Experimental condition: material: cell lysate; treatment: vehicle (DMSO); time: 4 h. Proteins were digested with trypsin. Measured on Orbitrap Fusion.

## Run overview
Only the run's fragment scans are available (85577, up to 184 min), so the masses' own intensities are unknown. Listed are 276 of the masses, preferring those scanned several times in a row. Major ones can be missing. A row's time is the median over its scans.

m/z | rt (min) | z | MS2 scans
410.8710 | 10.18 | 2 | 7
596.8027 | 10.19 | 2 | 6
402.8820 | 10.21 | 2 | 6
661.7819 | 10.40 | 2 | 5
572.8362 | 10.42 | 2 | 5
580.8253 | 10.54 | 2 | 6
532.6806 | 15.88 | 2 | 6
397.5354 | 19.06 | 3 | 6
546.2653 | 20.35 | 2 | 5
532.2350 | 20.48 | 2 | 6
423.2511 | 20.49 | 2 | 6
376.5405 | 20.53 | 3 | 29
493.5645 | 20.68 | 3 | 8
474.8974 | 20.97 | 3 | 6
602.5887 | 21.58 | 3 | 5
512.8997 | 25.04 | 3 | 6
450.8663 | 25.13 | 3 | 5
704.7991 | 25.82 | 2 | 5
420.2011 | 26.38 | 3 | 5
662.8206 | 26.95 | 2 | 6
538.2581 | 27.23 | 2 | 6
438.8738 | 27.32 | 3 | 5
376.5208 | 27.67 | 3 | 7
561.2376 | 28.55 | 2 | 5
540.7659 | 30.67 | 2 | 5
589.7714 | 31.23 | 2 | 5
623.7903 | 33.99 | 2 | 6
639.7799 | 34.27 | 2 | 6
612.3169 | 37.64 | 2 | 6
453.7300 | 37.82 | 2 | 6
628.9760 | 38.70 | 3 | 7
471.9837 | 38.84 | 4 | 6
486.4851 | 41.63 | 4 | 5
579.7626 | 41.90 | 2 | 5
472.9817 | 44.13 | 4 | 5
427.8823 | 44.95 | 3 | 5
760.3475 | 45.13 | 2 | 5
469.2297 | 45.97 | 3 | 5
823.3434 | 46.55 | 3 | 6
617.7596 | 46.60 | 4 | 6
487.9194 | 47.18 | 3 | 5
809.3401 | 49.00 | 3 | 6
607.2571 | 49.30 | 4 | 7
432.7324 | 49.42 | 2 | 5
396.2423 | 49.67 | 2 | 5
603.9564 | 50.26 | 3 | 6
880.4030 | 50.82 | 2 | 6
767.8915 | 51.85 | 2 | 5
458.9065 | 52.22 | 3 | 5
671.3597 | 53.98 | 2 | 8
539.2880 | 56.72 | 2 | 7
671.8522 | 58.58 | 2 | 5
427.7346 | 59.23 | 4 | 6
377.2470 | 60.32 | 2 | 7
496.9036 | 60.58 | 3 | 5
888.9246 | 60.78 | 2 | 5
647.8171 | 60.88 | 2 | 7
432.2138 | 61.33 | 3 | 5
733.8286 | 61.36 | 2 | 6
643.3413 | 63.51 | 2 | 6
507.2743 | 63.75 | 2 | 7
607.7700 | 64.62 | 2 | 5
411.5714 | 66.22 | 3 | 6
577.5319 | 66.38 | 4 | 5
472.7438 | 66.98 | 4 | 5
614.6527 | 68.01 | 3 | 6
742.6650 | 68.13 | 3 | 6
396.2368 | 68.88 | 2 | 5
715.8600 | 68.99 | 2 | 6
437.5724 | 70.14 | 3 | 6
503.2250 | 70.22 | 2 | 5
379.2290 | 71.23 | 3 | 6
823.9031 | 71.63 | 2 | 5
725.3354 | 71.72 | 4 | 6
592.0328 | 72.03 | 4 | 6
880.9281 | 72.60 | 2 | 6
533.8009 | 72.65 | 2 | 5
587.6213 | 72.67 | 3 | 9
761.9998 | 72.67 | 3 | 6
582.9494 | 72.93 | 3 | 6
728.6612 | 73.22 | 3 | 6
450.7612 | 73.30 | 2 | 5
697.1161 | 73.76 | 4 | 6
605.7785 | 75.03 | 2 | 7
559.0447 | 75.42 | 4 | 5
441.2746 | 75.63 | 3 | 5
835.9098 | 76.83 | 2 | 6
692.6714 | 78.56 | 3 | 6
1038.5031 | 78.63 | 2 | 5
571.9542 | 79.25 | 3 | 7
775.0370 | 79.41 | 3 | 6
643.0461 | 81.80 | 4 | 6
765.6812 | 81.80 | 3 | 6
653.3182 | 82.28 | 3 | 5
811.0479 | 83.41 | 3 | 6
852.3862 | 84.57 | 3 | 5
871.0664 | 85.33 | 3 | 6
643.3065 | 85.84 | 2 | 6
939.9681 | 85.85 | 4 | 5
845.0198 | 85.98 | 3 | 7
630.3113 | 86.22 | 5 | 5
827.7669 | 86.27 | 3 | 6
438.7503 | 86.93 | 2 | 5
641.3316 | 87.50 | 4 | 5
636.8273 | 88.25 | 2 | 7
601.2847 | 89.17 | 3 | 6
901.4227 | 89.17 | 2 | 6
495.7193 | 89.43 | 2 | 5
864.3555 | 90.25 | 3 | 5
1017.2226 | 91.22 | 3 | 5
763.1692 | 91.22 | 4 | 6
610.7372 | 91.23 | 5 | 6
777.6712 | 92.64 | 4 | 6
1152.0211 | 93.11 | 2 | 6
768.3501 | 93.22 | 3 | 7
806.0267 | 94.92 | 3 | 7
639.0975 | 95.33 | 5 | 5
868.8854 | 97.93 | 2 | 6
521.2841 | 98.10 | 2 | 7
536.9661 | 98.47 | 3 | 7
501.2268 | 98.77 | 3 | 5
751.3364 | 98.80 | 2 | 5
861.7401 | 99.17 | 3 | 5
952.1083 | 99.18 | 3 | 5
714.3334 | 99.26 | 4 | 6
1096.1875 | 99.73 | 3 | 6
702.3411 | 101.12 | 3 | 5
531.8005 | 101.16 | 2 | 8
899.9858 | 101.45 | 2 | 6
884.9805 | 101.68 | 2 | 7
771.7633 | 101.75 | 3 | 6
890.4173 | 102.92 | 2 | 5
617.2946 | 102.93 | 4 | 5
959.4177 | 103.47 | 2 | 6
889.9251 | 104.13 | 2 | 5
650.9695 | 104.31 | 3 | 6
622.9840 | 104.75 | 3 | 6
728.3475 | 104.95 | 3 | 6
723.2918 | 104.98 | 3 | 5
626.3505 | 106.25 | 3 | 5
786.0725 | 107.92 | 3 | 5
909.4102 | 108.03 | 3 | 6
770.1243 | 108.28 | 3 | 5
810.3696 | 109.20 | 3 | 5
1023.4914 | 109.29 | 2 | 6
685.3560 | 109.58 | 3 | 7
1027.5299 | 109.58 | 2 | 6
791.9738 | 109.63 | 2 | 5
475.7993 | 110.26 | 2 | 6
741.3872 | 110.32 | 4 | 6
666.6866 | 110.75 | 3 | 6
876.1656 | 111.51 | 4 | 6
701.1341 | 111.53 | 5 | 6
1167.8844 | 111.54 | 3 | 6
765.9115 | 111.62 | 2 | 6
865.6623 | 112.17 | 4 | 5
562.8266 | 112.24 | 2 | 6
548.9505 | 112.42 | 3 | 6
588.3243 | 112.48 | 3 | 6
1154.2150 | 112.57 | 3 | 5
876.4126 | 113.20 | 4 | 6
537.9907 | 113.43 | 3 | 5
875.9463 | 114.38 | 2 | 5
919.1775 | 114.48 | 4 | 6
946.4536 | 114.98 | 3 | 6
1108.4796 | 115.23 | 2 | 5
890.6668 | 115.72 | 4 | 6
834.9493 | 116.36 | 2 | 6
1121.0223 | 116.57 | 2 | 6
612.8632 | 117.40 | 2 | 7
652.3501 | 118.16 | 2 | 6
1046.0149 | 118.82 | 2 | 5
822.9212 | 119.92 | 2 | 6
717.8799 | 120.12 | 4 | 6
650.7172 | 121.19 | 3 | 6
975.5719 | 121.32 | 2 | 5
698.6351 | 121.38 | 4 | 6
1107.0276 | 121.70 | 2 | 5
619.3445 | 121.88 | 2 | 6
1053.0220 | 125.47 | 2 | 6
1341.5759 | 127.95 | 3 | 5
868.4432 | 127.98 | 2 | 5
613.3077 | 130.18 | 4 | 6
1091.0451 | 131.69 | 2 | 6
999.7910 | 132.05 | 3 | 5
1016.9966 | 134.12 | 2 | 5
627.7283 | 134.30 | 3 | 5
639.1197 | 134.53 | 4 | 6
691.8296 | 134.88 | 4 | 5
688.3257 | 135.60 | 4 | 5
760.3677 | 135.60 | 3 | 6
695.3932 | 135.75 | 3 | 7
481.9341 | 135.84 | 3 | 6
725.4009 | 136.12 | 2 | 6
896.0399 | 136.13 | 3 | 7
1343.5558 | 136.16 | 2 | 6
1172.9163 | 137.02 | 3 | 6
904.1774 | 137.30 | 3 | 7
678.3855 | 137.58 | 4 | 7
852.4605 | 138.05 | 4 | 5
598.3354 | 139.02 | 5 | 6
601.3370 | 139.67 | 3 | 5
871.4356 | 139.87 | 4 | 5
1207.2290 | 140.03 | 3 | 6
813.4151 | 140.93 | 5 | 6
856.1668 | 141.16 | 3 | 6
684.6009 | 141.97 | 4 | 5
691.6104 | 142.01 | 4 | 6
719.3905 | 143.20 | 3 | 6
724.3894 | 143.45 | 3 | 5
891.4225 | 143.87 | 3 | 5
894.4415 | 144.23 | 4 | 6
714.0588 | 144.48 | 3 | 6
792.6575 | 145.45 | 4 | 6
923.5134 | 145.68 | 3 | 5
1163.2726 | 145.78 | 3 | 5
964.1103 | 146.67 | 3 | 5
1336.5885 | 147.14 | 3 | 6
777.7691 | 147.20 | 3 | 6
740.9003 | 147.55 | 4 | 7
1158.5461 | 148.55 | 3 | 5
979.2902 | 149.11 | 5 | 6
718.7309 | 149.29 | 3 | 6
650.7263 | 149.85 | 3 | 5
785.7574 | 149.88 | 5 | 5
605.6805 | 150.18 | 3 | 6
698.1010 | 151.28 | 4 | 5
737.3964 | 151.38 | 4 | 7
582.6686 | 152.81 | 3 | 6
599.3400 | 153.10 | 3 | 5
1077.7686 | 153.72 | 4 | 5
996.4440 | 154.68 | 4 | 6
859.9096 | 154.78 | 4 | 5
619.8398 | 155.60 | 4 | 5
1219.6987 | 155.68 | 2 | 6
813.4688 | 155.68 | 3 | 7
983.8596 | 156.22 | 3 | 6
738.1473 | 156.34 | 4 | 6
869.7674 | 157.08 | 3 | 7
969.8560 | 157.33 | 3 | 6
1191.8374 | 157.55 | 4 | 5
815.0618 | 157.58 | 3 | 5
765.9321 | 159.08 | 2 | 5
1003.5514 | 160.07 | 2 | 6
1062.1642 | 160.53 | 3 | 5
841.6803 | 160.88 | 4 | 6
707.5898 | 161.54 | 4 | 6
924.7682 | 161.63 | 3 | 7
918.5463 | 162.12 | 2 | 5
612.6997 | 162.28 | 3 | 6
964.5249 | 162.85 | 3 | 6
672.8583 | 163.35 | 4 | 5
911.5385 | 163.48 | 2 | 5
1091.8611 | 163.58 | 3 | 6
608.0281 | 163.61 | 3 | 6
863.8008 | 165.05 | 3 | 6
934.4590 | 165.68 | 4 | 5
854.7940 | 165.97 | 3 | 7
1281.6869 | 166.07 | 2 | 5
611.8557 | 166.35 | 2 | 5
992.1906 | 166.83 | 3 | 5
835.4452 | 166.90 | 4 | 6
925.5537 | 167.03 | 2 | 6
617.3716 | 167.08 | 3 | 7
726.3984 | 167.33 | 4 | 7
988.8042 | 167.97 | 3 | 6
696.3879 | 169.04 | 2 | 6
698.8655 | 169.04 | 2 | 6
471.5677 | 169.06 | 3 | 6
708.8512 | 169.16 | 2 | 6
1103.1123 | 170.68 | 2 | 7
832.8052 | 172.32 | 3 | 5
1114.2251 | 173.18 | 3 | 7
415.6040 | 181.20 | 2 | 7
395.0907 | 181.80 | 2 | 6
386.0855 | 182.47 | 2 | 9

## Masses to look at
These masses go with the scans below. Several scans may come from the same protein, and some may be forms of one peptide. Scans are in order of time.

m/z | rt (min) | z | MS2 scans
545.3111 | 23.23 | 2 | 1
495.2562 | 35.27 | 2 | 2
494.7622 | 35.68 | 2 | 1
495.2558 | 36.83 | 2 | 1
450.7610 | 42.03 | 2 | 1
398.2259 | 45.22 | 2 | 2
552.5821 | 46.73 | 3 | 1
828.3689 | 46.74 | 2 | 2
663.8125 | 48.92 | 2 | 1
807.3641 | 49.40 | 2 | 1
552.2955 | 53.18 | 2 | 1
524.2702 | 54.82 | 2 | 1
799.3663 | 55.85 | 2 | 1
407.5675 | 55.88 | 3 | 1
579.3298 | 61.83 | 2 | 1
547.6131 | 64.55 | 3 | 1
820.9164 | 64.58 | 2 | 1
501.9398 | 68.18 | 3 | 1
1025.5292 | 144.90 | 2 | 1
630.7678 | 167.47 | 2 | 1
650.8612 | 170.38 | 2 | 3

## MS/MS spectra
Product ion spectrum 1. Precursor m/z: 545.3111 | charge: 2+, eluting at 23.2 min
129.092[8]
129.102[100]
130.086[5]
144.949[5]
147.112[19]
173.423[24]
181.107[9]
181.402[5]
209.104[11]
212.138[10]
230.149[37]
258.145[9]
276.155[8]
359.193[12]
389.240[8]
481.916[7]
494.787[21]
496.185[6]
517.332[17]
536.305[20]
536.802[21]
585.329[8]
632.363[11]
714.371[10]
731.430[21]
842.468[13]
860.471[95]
Fragment matches:
mz,ion
129.10,y1-H2O
130.09,y1-NH3
147.11,y1
212.14,b2-H2O
230.15,b2
258.15,y2-H2O
276.16,y2
359.19,b3
389.24,y3
494.79,y8 2+
517.33,y4
536.31,precursor-H2O 2+
536.80,precursor-NH3 2+
632.36,y5
731.43,y6
842.47,y7-H2O
860.47,y7
Top candidate: TKEVDKLEK
ID confidence: 99%

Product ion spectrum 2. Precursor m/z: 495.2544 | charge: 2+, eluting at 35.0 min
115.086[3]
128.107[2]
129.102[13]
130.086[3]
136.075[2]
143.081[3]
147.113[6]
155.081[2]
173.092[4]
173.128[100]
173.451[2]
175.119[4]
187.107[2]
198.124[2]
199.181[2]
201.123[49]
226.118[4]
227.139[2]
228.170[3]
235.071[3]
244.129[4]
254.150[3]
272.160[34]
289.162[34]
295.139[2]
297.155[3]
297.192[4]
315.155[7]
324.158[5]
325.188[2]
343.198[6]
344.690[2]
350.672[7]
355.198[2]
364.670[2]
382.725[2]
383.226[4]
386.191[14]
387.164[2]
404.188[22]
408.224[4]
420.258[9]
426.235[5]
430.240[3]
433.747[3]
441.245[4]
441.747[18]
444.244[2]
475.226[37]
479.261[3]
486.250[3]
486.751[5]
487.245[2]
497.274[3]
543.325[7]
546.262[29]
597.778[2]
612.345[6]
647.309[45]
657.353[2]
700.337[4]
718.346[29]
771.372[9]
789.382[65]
Fragment matches:
mz,ion
115.09,internal AA-CO
143.08,internal AA
155.08,internal AT-H2O
173.09,internal AT
173.13,a2
175.12,y1
201.12,b2
226.12,internal AAT-H2O
244.13,internal AAT
254.15,b3-H2O
272.16,b3
289.16,y3
315.16,y7-H2O 2+
324.16,y7 2+
325.19,b4-H2O
343.20,b4
350.67,y8-H2O 2+
386.19,y9-H2O 2+
387.16,y4-NH3
404.19,y4
426.24,b5-H2O
444.24,b5
475.23,y5
486.25,precursor-H2O 2+
497.27,b6-H2O
546.26,y6
647.31,y7
700.34,y8-H2O
718.35,y8
771.37,y9-H2O
789.38,y9
Top candidate: SIAATAAN[Deamidated]GGR
ID confidence: 99%

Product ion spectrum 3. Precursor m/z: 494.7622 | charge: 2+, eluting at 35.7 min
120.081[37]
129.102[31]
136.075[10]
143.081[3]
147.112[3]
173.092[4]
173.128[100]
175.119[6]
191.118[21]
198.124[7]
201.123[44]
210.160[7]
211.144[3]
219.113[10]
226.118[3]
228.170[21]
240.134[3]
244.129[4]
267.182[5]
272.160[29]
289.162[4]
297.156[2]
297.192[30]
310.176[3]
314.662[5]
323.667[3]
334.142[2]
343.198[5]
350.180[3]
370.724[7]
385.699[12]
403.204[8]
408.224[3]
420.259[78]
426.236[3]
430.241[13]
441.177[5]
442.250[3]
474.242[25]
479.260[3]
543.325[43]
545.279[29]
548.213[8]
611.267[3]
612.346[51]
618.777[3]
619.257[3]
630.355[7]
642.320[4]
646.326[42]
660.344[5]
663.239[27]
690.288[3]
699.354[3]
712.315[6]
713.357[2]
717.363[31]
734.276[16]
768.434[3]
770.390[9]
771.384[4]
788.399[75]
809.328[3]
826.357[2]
Against scan 2, the neutral mass is about 0.98 Da lighter. Shared peaks include scan 2's b2, b3, b4, y1 and y3. Shifted by that mass, divided by the ion's charge: scan 2's y4 to 403.20, y5 to 474.24, y6 to 545.28, y7 to 646.33, y7 2+ to 323.67.
Fragment matches:
mz,ion
143.08,internal AA
173.09,internal AT
173.13,a2
175.12,y1
201.12,b2
226.12,internal AAT-H2O
244.13,internal AAT
272.16,b3
289.16,y3
314.66,y7-H2O 2+
323.67,y7 2+
343.20,b4
350.18,y8-H2O 2+
385.70,y9-H2O 2+
403.20,y4
426.24,b5-H2O
474.24,y5
545.28,y6
646.33,y7
699.35,y8-H2O
717.36,y8
770.39,y9-H2O
788.40,y9
Top candidate: SIAATAANGGR
ID confidence: 99%

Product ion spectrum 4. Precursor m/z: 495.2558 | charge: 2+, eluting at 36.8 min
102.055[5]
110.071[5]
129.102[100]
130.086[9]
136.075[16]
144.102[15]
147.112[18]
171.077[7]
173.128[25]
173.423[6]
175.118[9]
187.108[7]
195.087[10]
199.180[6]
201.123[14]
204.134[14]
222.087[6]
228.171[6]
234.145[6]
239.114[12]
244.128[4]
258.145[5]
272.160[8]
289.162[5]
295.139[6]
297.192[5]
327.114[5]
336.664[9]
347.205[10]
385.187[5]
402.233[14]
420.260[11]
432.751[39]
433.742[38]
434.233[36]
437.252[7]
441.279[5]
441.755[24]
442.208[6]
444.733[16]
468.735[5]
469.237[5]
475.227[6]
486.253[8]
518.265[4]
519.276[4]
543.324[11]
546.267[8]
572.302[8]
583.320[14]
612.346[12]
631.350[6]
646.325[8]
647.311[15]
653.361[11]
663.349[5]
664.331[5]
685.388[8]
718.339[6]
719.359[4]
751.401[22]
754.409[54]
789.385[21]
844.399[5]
Same precursor as scan 2, but 2 min later. Shared peaks include that scan's b2, b3, y1, y3, y5, y6, y7 and y9.
Fragment matches:
mz,ion
173.13,a2
175.12,y1
201.12,b2
272.16,b3
289.16,y3
475.23,y5
486.25,precursor-H2O 2+
546.27,y6
647.31,y7
789.39,y9
Top candidate: SIAATAAN[Deamidated]GGR
ID confidence: 80%
Other possibilities: anything else (confidence 20%)

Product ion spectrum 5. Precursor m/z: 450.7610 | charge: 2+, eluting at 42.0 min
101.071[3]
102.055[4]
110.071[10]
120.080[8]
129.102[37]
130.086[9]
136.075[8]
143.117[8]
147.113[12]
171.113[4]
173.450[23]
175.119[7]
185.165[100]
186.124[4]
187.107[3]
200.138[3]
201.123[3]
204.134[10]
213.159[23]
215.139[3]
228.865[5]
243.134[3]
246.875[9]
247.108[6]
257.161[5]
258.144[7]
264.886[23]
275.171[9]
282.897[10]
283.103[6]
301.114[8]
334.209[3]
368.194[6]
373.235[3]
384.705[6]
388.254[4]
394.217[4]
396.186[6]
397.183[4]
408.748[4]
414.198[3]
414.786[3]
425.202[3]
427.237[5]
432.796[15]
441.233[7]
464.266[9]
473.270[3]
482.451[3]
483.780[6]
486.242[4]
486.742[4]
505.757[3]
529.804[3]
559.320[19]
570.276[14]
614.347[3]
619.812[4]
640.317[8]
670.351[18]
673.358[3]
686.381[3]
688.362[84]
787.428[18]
Fragment matches:
mz,ion
101.07,imm. Q
102.06,imm. E
129.10,y1-H2O
130.09,y1-NH3
147.11,y1
185.17,a2
213.16,b2
257.16,y2-H2O
258.14,y2-NH3
275.17,y2
283.10,internal EGN-H2O
301.11,internal EGN
388.25,y3
394.22,y7 2+
414.20,internal EGNL
559.32,y5
670.35,y6-H2O
688.36,y6
787.43,y7
Top candidate: LVEGNLQK
ID confidence: 95%

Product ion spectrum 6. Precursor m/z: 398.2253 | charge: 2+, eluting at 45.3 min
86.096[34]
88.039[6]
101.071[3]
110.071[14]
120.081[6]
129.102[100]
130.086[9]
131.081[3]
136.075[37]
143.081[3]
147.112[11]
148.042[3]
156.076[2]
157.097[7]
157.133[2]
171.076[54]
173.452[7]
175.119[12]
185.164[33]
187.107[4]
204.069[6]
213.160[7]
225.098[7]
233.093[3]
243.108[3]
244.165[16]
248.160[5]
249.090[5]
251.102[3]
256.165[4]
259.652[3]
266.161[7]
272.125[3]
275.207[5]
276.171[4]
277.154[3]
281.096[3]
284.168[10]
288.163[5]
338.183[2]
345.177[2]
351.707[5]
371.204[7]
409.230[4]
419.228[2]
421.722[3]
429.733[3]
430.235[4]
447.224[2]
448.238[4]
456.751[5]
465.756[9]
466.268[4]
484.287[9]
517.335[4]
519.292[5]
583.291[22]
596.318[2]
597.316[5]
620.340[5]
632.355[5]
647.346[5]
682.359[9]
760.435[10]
Fragment matches: none made
Top candidate: unknown

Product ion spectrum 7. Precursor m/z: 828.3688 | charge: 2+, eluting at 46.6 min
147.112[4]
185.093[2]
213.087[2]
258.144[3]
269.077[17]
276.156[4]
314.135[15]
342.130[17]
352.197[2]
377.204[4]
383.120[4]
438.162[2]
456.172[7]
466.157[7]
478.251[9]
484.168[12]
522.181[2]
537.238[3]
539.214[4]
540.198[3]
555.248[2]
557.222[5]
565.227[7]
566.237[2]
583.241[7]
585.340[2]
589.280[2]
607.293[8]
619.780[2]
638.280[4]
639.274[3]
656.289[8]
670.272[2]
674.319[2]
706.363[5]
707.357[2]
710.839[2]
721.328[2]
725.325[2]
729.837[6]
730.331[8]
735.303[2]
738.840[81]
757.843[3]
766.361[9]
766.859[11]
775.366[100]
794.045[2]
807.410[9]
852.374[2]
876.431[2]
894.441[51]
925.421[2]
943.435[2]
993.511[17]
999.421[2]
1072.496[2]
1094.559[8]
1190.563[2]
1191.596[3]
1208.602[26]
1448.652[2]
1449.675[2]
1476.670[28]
Fragment matches:
mz,ion
147.11,y1
258.14,y2-H2O
276.16,y2
377.20,y3
478.25,y4
589.28,y5-H2O
607.29,y5
706.36,y6
807.41,y7
876.43,y8-H2O
894.44,y8
993.51,y9
1094.56,y10
1208.60,y11
Top candidate: [Acetyl]-M[Oxidation]EENTVSTVETTEK
ID confidence: 99%

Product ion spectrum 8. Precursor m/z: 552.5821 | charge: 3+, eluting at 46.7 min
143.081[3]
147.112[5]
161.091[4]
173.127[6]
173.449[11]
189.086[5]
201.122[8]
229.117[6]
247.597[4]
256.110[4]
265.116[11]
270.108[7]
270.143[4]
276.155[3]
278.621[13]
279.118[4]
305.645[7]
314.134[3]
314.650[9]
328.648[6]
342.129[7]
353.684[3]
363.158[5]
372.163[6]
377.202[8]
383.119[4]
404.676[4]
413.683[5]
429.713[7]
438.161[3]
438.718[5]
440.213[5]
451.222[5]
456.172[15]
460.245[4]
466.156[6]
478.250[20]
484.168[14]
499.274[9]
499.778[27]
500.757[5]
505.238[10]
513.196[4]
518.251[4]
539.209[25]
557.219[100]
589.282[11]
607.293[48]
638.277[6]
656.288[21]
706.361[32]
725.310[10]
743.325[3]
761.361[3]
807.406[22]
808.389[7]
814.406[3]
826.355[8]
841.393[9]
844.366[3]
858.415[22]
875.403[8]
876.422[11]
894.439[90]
Same neutral mass as scan 7, in a different charge state and at about the same time. Shared peaks include scan 7's y1, y2, y3, y4, y5, y6, y7 and y8.
Fragment matches:
mz,ion
147.11,y1
276.16,y2
353.68,y6 2+
377.20,y3
438.72,y8-H2O 2+
478.25,y4
589.28,y5-H2O
607.29,y5
706.36,y6
807.41,y7
876.42,y8-H2O
894.44,y8
Top candidate: [Acetyl]-M[Oxidation]EENTVSTVETTEK
ID confidence: 99%

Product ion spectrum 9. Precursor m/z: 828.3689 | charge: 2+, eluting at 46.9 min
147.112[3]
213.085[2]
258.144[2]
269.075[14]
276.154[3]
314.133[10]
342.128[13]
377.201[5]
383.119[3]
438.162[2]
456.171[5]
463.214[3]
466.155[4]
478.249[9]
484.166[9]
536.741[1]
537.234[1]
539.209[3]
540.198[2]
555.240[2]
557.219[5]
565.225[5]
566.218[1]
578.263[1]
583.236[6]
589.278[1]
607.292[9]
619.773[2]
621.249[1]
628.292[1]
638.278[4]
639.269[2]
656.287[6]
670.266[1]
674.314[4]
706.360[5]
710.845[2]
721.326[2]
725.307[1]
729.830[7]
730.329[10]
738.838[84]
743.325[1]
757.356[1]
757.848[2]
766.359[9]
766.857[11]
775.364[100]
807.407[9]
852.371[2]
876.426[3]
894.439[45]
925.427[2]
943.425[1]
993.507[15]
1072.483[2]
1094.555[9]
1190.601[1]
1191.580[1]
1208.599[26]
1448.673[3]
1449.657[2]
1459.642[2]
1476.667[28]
The same precursor as scan 7 and at about the same time. Shared peaks include scan 7's y4, y5, y6, y7, y8, y9, y10 and y11.
Fragment matches:
mz,ion
147.11,y1
258.14,y2-H2O
276.15,y2
377.20,y3
478.25,y4
589.28,y5-H2O
607.29,y5
706.36,y6
807.41,y7
876.43,y8-H2O
894.44,y8
993.51,y9
1094.56,y10
1191.58,y11-NH3
1208.60,y11
1448.67,y13-H2O
1449.66,y13-NH3
Top candidate: [Acetyl]-M[Oxidation]EENTVSTVETTEK
ID confidence: 99%

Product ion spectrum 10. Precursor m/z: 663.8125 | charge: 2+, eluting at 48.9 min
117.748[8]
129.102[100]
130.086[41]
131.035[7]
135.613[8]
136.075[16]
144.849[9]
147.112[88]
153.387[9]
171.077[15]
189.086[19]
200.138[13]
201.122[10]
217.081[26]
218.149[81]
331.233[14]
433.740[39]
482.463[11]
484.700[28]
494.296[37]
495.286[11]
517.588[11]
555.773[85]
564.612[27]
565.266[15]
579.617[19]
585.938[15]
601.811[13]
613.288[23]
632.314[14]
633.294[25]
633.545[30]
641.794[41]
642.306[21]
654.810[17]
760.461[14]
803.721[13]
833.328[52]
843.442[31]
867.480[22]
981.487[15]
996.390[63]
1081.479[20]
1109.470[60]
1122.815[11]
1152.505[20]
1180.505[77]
Fragment matches:
mz,ion
129.10,y1-H2O
130.09,y1-NH3
136.08,imm. Y
147.11,y1
189.09,a2
200.14,y2-H2O
201.12,y2-NH3
217.08,b2
218.15,y2
331.23,y3
433.74,y7 2+
494.30,y4
555.77,y9 2+
613.29,y10 2+
654.81,precursor-H2O 2+
833.33,b7
981.49,y8
996.39,b8
1081.48,a9
1109.47,b9
1180.51,b10
Top candidate: TDEDTRDYLAK
ID confidence: 99%

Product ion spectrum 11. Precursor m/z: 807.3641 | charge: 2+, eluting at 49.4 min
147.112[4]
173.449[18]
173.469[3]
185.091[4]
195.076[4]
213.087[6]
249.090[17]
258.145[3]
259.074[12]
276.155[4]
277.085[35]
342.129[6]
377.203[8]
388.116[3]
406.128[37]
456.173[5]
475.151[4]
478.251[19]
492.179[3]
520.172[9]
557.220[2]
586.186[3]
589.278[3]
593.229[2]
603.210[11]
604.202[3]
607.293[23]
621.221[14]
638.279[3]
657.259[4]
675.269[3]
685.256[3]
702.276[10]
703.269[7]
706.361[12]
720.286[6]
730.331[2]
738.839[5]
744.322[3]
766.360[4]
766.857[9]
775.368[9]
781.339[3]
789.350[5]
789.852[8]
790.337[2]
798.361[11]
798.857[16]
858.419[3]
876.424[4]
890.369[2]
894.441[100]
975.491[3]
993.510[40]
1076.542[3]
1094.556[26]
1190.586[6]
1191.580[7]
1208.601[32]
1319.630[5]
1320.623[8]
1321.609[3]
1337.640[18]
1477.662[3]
Compared with scan 7, this peptide measures about 42.01 Da lighter. Recurring here: scan 7's y3, y4, y5, y6, y8, y9, y10 and y11.
Fragment matches:
mz,ion
147.11,y1
213.09,b2-CH4SO
249.09,a2
258.15,y2-H2O
259.07,b2-H2O
276.16,y2
277.09,b2
342.13,b3-CH4SO
377.20,y3
388.12,b3-H2O
406.13,b3
456.17,b4-CH4SO
478.25,y4
492.18,a4
520.17,b4
557.22,b5-CH4SO
589.28,y5-H2O
603.21,b5-H2O
607.29,y5
621.22,b5
702.28,b6-H2O
706.36,y6
720.29,b6
775.37,precursor-CH4SO 2+
798.36,precursor-H2O 2+
798.86,precursor-NH3 2+
876.42,y8-H2O
894.44,y8
975.49,y9-H2O
993.51,y9
1076.54,y10-H2O
1094.56,y10
1190.59,y11-H2O
1191.58,y11-NH3
1208.60,y11
1319.63,y12-H2O
1320.62,y12-NH3
1337.64,y12
Top candidate: M[Oxidation]EENTVSTVETTEK
ID confidence: 99%

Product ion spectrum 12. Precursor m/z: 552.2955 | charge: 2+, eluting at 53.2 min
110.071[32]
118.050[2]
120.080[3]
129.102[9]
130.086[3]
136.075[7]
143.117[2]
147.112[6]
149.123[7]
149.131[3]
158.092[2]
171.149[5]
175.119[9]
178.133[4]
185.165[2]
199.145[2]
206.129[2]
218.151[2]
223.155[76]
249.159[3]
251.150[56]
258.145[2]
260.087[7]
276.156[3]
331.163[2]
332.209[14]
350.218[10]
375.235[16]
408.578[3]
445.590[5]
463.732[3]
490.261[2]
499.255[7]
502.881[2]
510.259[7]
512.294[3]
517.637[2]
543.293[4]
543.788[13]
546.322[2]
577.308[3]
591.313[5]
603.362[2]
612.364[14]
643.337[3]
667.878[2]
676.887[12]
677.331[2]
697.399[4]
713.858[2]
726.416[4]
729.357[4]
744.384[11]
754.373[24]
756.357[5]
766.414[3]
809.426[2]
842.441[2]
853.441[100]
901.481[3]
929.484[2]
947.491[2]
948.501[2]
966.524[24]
Fragment matches:
mz,ion
110.07,imm. H
136.08,imm. Y
158.09,y1-NH3
175.12,y1
223.16,a2
251.15,b2
332.21,b3-H2O
350.22,b3
375.24,y3
490.26,y4
543.29,precursor-H2O 2+
543.79,precursor-NH3 2+
591.31,y5
729.36,b6
754.37,y6
842.44,b7
853.44,y7
966.52,y8
Top candidate: HIVYTDISR
ID confidence: 99%

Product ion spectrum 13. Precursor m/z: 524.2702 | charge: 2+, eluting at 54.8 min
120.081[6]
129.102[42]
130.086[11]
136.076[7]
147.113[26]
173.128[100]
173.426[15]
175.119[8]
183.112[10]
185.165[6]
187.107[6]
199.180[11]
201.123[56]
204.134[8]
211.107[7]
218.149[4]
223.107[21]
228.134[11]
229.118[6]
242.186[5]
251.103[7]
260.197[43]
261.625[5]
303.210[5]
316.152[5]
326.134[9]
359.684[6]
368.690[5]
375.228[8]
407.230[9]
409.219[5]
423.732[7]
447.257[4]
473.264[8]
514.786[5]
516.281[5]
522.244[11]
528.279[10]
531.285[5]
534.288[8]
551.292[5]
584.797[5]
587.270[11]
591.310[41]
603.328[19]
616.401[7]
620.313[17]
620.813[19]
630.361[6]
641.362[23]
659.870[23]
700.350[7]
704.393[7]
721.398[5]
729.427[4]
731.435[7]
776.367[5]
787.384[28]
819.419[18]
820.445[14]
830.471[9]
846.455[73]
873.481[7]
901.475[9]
Fragment matches:
mz,ion
129.10,y1-H2O
130.09,y1-NH3
147.11,y1
187.11,y2-NH3
201.12,a2
204.13,y2
211.11,b2-H2O
229.12,b2
316.15,a3
326.13,b3-H2O
447.26,y5
516.28,y6-H2O
534.29,y6
591.31,y7
704.39,y8
819.42,y9
Top candidate: EVDLGSGSVGK
ID confidence: 99%
Further peaks fit a co-eluting peptide: TVDDLKDLK/2 at m/z 523.79, with y2 260.20, y5 616.40, y6 731.44, b7 787.38, y7 846.46

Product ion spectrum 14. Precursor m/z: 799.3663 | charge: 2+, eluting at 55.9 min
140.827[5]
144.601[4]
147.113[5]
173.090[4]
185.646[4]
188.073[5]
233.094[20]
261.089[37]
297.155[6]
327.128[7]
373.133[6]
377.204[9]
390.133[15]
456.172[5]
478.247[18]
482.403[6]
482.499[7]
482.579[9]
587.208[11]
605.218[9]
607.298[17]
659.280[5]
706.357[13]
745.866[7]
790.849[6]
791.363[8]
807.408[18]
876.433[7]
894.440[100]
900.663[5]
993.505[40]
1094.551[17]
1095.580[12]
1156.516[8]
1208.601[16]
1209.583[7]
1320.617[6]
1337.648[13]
Against scan 11, this peptide measures about 16.00 Da lighter. Recurring here: that scan's y4, y5, y6, y8, y9, y10, y11 and y12. Moved by the same mass: that scan's b2 to 261.09, b3 to 390.13, b5 to 605.22.
Fragment matches:
mz,ion
147.11,y1
233.09,a2
261.09,b2
373.13,internal EEN
377.20,y3
390.13,b3
478.25,y4
587.21,b5-H2O
605.22,b5
607.30,y5
706.36,y6
790.85,precursor-NH3 2+
807.41,y7
876.43,y8-H2O
894.44,y8
993.51,y9
1094.55,y10
1208.60,y11
1320.62,y12-NH3
1337.65,y12
Top candidate: MEENTVSTVETTEK
ID confidence: 99%

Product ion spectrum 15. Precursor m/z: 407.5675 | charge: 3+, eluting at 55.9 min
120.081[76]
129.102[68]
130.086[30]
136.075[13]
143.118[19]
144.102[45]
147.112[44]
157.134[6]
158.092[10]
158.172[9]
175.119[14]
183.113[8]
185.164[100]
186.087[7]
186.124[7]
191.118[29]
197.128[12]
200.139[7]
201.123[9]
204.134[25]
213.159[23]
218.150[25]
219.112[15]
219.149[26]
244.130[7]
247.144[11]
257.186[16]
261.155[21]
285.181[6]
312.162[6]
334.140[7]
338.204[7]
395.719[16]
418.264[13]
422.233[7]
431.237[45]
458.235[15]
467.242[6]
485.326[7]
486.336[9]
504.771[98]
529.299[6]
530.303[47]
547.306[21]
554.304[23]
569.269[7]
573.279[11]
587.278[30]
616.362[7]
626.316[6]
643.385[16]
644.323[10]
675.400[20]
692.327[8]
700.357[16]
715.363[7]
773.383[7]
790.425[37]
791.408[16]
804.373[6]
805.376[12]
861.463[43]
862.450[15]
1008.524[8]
Fragment matches:
mz,ion
120.08,imm. F
129.10,y1-H2O
130.09,y1-NH3
147.11,y1
185.16,a2
191.12,internal FA-CO
200.14,y2-H2O
201.12,y2-NH3
213.16,b2
218.15,y2
219.11,internal FA
219.15,internal VF-CO
244.13,internal DK
247.14,internal VF
334.14,internal FAD
338.20,y6 2+
395.72,y7 2+
418.26,y4
422.23,y8-H2O 2+
431.24,y8 2+
504.77,y9 2+
529.30,y5-H2O
547.31,y5
554.30,y10 2+
675.40,y6
790.43,y7
861.46,y8
1008.52,y9
Top candidate: IVFADKETVAK
ID confidence: 99%

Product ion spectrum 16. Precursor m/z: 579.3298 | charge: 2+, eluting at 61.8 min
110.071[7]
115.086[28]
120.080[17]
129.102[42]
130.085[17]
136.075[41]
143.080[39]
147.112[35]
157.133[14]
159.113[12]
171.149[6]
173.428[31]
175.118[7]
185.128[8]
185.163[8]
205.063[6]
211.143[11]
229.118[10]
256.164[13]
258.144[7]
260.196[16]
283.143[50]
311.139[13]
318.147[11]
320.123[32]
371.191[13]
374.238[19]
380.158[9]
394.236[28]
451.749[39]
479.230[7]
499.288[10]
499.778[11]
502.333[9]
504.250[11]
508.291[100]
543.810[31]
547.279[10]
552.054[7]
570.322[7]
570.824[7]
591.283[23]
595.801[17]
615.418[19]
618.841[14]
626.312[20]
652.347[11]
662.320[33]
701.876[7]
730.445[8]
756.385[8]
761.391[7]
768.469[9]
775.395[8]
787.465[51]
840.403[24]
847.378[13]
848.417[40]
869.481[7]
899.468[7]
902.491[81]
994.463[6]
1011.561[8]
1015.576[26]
Fragment matches:
mz,ion
115.09,a2
129.10,y1-H2O
130.09,y1-NH3
143.08,b2
147.11,y1
157.13,internal AL-CO
185.13,internal AL
229.12,internal LD
256.16,b3
260.20,y2
371.19,b4
374.24,y3
394.24,y7 2+
451.75,y8 2+
499.29,y9-H2O 2+
499.78,y9-NH3 2+
502.33,y4
508.29,y9 2+
543.81,y10 2+
570.32,precursor-H2O 2+
570.82,precursor-H2O 2+ M+1
615.42,y5
730.45,y6
787.47,y7
902.49,y8
1015.58,y9
Top candidate: AALDGDLKNIK
ID confidence: 99%
Further peaks fit a co-eluting peptide: YFSVASGGGTGR/2 at m/z 579.78, with y1 175.12, b2 311.14, y6 504.25, y7 591.28, y8 662.32, y9 761.39, y10 848.42

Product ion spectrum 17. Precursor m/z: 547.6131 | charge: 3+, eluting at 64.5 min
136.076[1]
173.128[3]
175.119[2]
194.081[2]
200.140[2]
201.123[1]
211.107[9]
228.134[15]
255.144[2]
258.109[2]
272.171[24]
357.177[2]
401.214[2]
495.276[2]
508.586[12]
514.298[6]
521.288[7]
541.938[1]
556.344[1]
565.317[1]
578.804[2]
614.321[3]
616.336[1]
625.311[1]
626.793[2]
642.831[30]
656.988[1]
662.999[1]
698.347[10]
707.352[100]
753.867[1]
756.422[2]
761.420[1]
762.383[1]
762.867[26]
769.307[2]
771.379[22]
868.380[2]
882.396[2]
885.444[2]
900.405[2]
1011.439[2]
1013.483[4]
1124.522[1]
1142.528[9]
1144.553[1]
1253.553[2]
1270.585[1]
Fragment matches:
mz,ion
175.12,y1
200.14,a2
211.11,b2-NH3
228.13,b2
255.14,y2-NH3
258.11,internal QE
272.17,y2
357.18,b3
401.21,y3
514.30,y4
521.29,y8 2+
541.94,precursor-NH3 3+
578.80,y9 2+
614.32,y10 2+
642.83,y11 2+
698.35,y12-H2O 2+
707.35,y12 2+
756.42,y6
762.38,y13-H2O 2+
762.87,y13-NH3 2+
771.38,y13 2+
868.38,b8-NH3
Top candidate: VQEGADRELELEPR
ID confidence: 99%

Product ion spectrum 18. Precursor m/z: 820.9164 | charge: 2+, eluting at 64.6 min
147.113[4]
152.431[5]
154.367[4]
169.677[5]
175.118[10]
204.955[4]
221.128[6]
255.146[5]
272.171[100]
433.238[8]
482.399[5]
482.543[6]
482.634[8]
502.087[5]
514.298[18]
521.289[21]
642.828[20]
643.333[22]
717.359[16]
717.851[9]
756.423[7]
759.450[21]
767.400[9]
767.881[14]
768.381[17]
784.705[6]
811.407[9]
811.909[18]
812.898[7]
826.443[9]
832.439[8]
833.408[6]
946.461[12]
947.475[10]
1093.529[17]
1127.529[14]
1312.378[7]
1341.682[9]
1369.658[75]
Same neutral mass as scan 17, at another charge and at about the same time. The peaks in common include scan 17's y1, y2, y4, y6, y8 2+ and y11 2+.
Fragment matches:
mz,ion
175.12,y1
255.15,y2-NH3
272.17,y2
514.30,y4
521.29,y8 2+
642.83,y11 2+
643.33,y5
756.42,y6
811.91,precursor-H2O 2+
1127.53,b10
1369.66,b12
Top candidate: VQEGADRELELEPR
ID confidence: 99%

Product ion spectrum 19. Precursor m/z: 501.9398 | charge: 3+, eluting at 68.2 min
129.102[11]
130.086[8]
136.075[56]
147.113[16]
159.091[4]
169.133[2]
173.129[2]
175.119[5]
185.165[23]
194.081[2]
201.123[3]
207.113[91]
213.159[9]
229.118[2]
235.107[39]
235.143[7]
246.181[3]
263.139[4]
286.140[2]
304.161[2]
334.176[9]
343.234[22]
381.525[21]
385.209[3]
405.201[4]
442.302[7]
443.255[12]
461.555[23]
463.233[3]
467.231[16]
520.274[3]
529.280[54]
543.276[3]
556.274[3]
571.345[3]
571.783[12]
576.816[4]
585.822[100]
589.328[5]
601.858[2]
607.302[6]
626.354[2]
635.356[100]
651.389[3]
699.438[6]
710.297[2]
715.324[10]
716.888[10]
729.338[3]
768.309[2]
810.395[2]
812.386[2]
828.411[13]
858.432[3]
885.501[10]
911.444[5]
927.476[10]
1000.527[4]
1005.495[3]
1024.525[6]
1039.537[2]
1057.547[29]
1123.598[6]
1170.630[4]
Fragment matches:
mz,ion
129.10,y1-H2O
130.09,y1-NH3
136.08,imm. Y
147.11,y1
185.17,internal VL-CO
201.12,internal EV-CO
207.11,a2
213.16,internal VL
229.12,internal EV
235.11,b2
235.14,internal YV-CO
246.18,y2
263.14,internal YV
286.14,internal LGD
334.18,b3
343.23,y3
385.21,internal VLGD
442.30,y4
443.26,y8 2+
520.27,y10-H2O 2+
529.28,y10 2+
571.35,y5
576.82,y11-H2O 2+
585.82,y11 2+
626.35,y12-H2O 2+
635.36,y12 2+
699.44,y6
716.89,y13 2+
885.50,y8
1000.53,y9
1039.54,y10-H2O
1057.55,y10
1170.63,y11
Top candidate: AYVLGDGEKEVPVK
ID confidence: 99%

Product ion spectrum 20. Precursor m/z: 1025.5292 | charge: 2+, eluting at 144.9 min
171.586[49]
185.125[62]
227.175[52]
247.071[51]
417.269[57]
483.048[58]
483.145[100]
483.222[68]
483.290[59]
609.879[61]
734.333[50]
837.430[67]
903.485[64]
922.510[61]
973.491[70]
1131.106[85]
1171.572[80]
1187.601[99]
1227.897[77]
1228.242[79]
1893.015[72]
Fragment matches: none made
Top candidate: no reliable match

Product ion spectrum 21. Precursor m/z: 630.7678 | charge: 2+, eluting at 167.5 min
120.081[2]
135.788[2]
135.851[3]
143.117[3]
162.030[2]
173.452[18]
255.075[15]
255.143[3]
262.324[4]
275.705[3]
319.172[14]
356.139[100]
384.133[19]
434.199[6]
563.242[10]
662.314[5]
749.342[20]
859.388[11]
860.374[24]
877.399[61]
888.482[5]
Fragment matches: none made
Top candidate: none found

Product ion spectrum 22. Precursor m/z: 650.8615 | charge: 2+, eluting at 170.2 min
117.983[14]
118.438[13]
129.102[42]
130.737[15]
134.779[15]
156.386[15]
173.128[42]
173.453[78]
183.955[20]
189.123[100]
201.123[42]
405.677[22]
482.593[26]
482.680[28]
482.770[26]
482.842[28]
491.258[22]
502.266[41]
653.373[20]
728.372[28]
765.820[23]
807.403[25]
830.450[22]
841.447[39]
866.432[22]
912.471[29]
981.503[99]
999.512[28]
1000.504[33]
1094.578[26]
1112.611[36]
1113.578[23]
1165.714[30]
Fragment matches:
mz,ion
173.13,a2
189.12,y2
201.12,b2
502.27,b5
841.45,b8
912.47,b9
981.50,b10-H2O
999.51,b10
1094.58,b11-H2O
1112.61,b11
Top candidate: SLGPFPEIASLLG
ID confidence: 99%

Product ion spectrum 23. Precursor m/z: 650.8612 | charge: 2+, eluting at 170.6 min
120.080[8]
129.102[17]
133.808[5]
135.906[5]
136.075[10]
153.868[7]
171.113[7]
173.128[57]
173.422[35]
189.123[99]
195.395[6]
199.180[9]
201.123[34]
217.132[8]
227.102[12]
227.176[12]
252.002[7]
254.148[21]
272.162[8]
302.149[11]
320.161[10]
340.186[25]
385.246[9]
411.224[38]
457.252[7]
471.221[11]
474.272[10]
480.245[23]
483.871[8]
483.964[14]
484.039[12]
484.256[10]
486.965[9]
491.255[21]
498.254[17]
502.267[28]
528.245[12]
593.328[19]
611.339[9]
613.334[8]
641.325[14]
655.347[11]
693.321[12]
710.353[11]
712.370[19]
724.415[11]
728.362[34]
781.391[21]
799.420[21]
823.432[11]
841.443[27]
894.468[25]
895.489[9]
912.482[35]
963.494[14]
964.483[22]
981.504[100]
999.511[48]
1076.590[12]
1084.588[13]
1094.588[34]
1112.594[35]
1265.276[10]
The same precursor as scan 22 and at about the same time. Shared peaks include that scan's b2, b5, b8, b9, b10, b11 and y2.
Fragment matches:
mz,ion
120.08,imm. F
171.11,y2-H2O
173.13,a2
189.12,y2
199.18,internal LL-CO
201.12,b2
227.10,internal PE
227.18,internal LL
254.15,internal IAS-H2O
272.16,internal IAS
302.15,internal GPF
340.19,internal PEI
385.25,internal IASL
411.22,internal PEIA
471.22,internal PFPE
474.27,a5
484.26,b5-H2O
498.25,internal PEIAS
502.27,b5
611.34,internal PEIASL
655.35,internal PFPEIA
710.35,b7-H2O
728.36,b7
823.43,b8-H2O
841.44,b8
894.47,b9-H2O
912.48,b9
981.50,b10-H2O
999.51,b10
1094.59,b11-H2O
1112.59,b11
Top candidate: SLGPFPEIASLLG
ID confidence: 99%

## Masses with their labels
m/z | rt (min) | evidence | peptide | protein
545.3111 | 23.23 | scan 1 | TKEVDKLEK | Hydratase (A0ABV1DDU5)
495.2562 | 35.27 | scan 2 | SIAATAAN[Deamidated]GGR | Hydratase (A0ABV1DDU5)
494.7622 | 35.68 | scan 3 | SIAATAANGGR | Hydratase (A0ABV1DDU5)
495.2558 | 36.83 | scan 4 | SIAATAAN[Deamidated]GGR (uncertain) | Hydratase (A0ABV1DDU5), if the peptide is right
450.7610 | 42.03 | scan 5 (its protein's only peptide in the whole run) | LVEGNLQK | Phosphoglycerate mutase family protein (C0D1H6) (rests on one peptide)
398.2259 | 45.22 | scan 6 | unlabelled | -
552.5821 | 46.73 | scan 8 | [Acetyl]-M[Oxidation]EENTVSTVETTEK | secE
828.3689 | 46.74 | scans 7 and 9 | [Acetyl]-M[Oxidation]EENTVSTVETTEK | secE
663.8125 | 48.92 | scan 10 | TDEDTRDYLAK | Hydratase (A0ABV1DDU5)
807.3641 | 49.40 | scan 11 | M[Oxidation]EENTVSTVETTEK | secE
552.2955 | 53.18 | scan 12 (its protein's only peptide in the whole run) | HIVYTDISR | hisA (rests on one peptide)
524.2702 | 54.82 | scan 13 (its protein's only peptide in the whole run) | EVDLGSGSVGK | Multidrug export protein MepA (A0A3E2VDV5) (rests on one peptide)
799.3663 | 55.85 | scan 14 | MEENTVSTVETTEK | secE
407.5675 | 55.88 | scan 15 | IVFADKETVAK | secE
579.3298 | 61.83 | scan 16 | AALDGDLKNIK | Hydratase (A0ABV1DDU5)
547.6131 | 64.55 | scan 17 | VQEGADRELELEPR | Hydratase (A0ABV1DDU5)
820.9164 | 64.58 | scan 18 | VQEGADRELELEPR | Hydratase (A0ABV1DDU5)
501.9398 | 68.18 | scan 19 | AYVLGDGEKEVPVK | Hydratase (A0ABV1DDU5)
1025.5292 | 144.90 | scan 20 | unlabelled | -
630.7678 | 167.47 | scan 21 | unlabelled | -
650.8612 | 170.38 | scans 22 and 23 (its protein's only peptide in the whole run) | SLGPFPEIASLLG | [FeFe] hydrogenase H-cluster maturation GTPase HydF (A0ABV1D8S8) (rests on one peptide)

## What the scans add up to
- Scans 1, 2, 3, 10, 16, 17, 18 and 19: 6 peptides of Hydratase (WMQ36_20345, A0ABV1DDU5, Enterocloster hominis). These scans cover residues 263-273, 475-485, 594-602, 605-618 and 715-739 of its 769 residues. Scan 4 may belong here too.
- Scans 7, 8, 9, 11, 14 and 15: 2 peptides of Protein translocase subunit SecE (secE, A0A3E2V158, Enterocloster citroniae). These scans cover residues 1-14 and 45-55 of its 86 residues.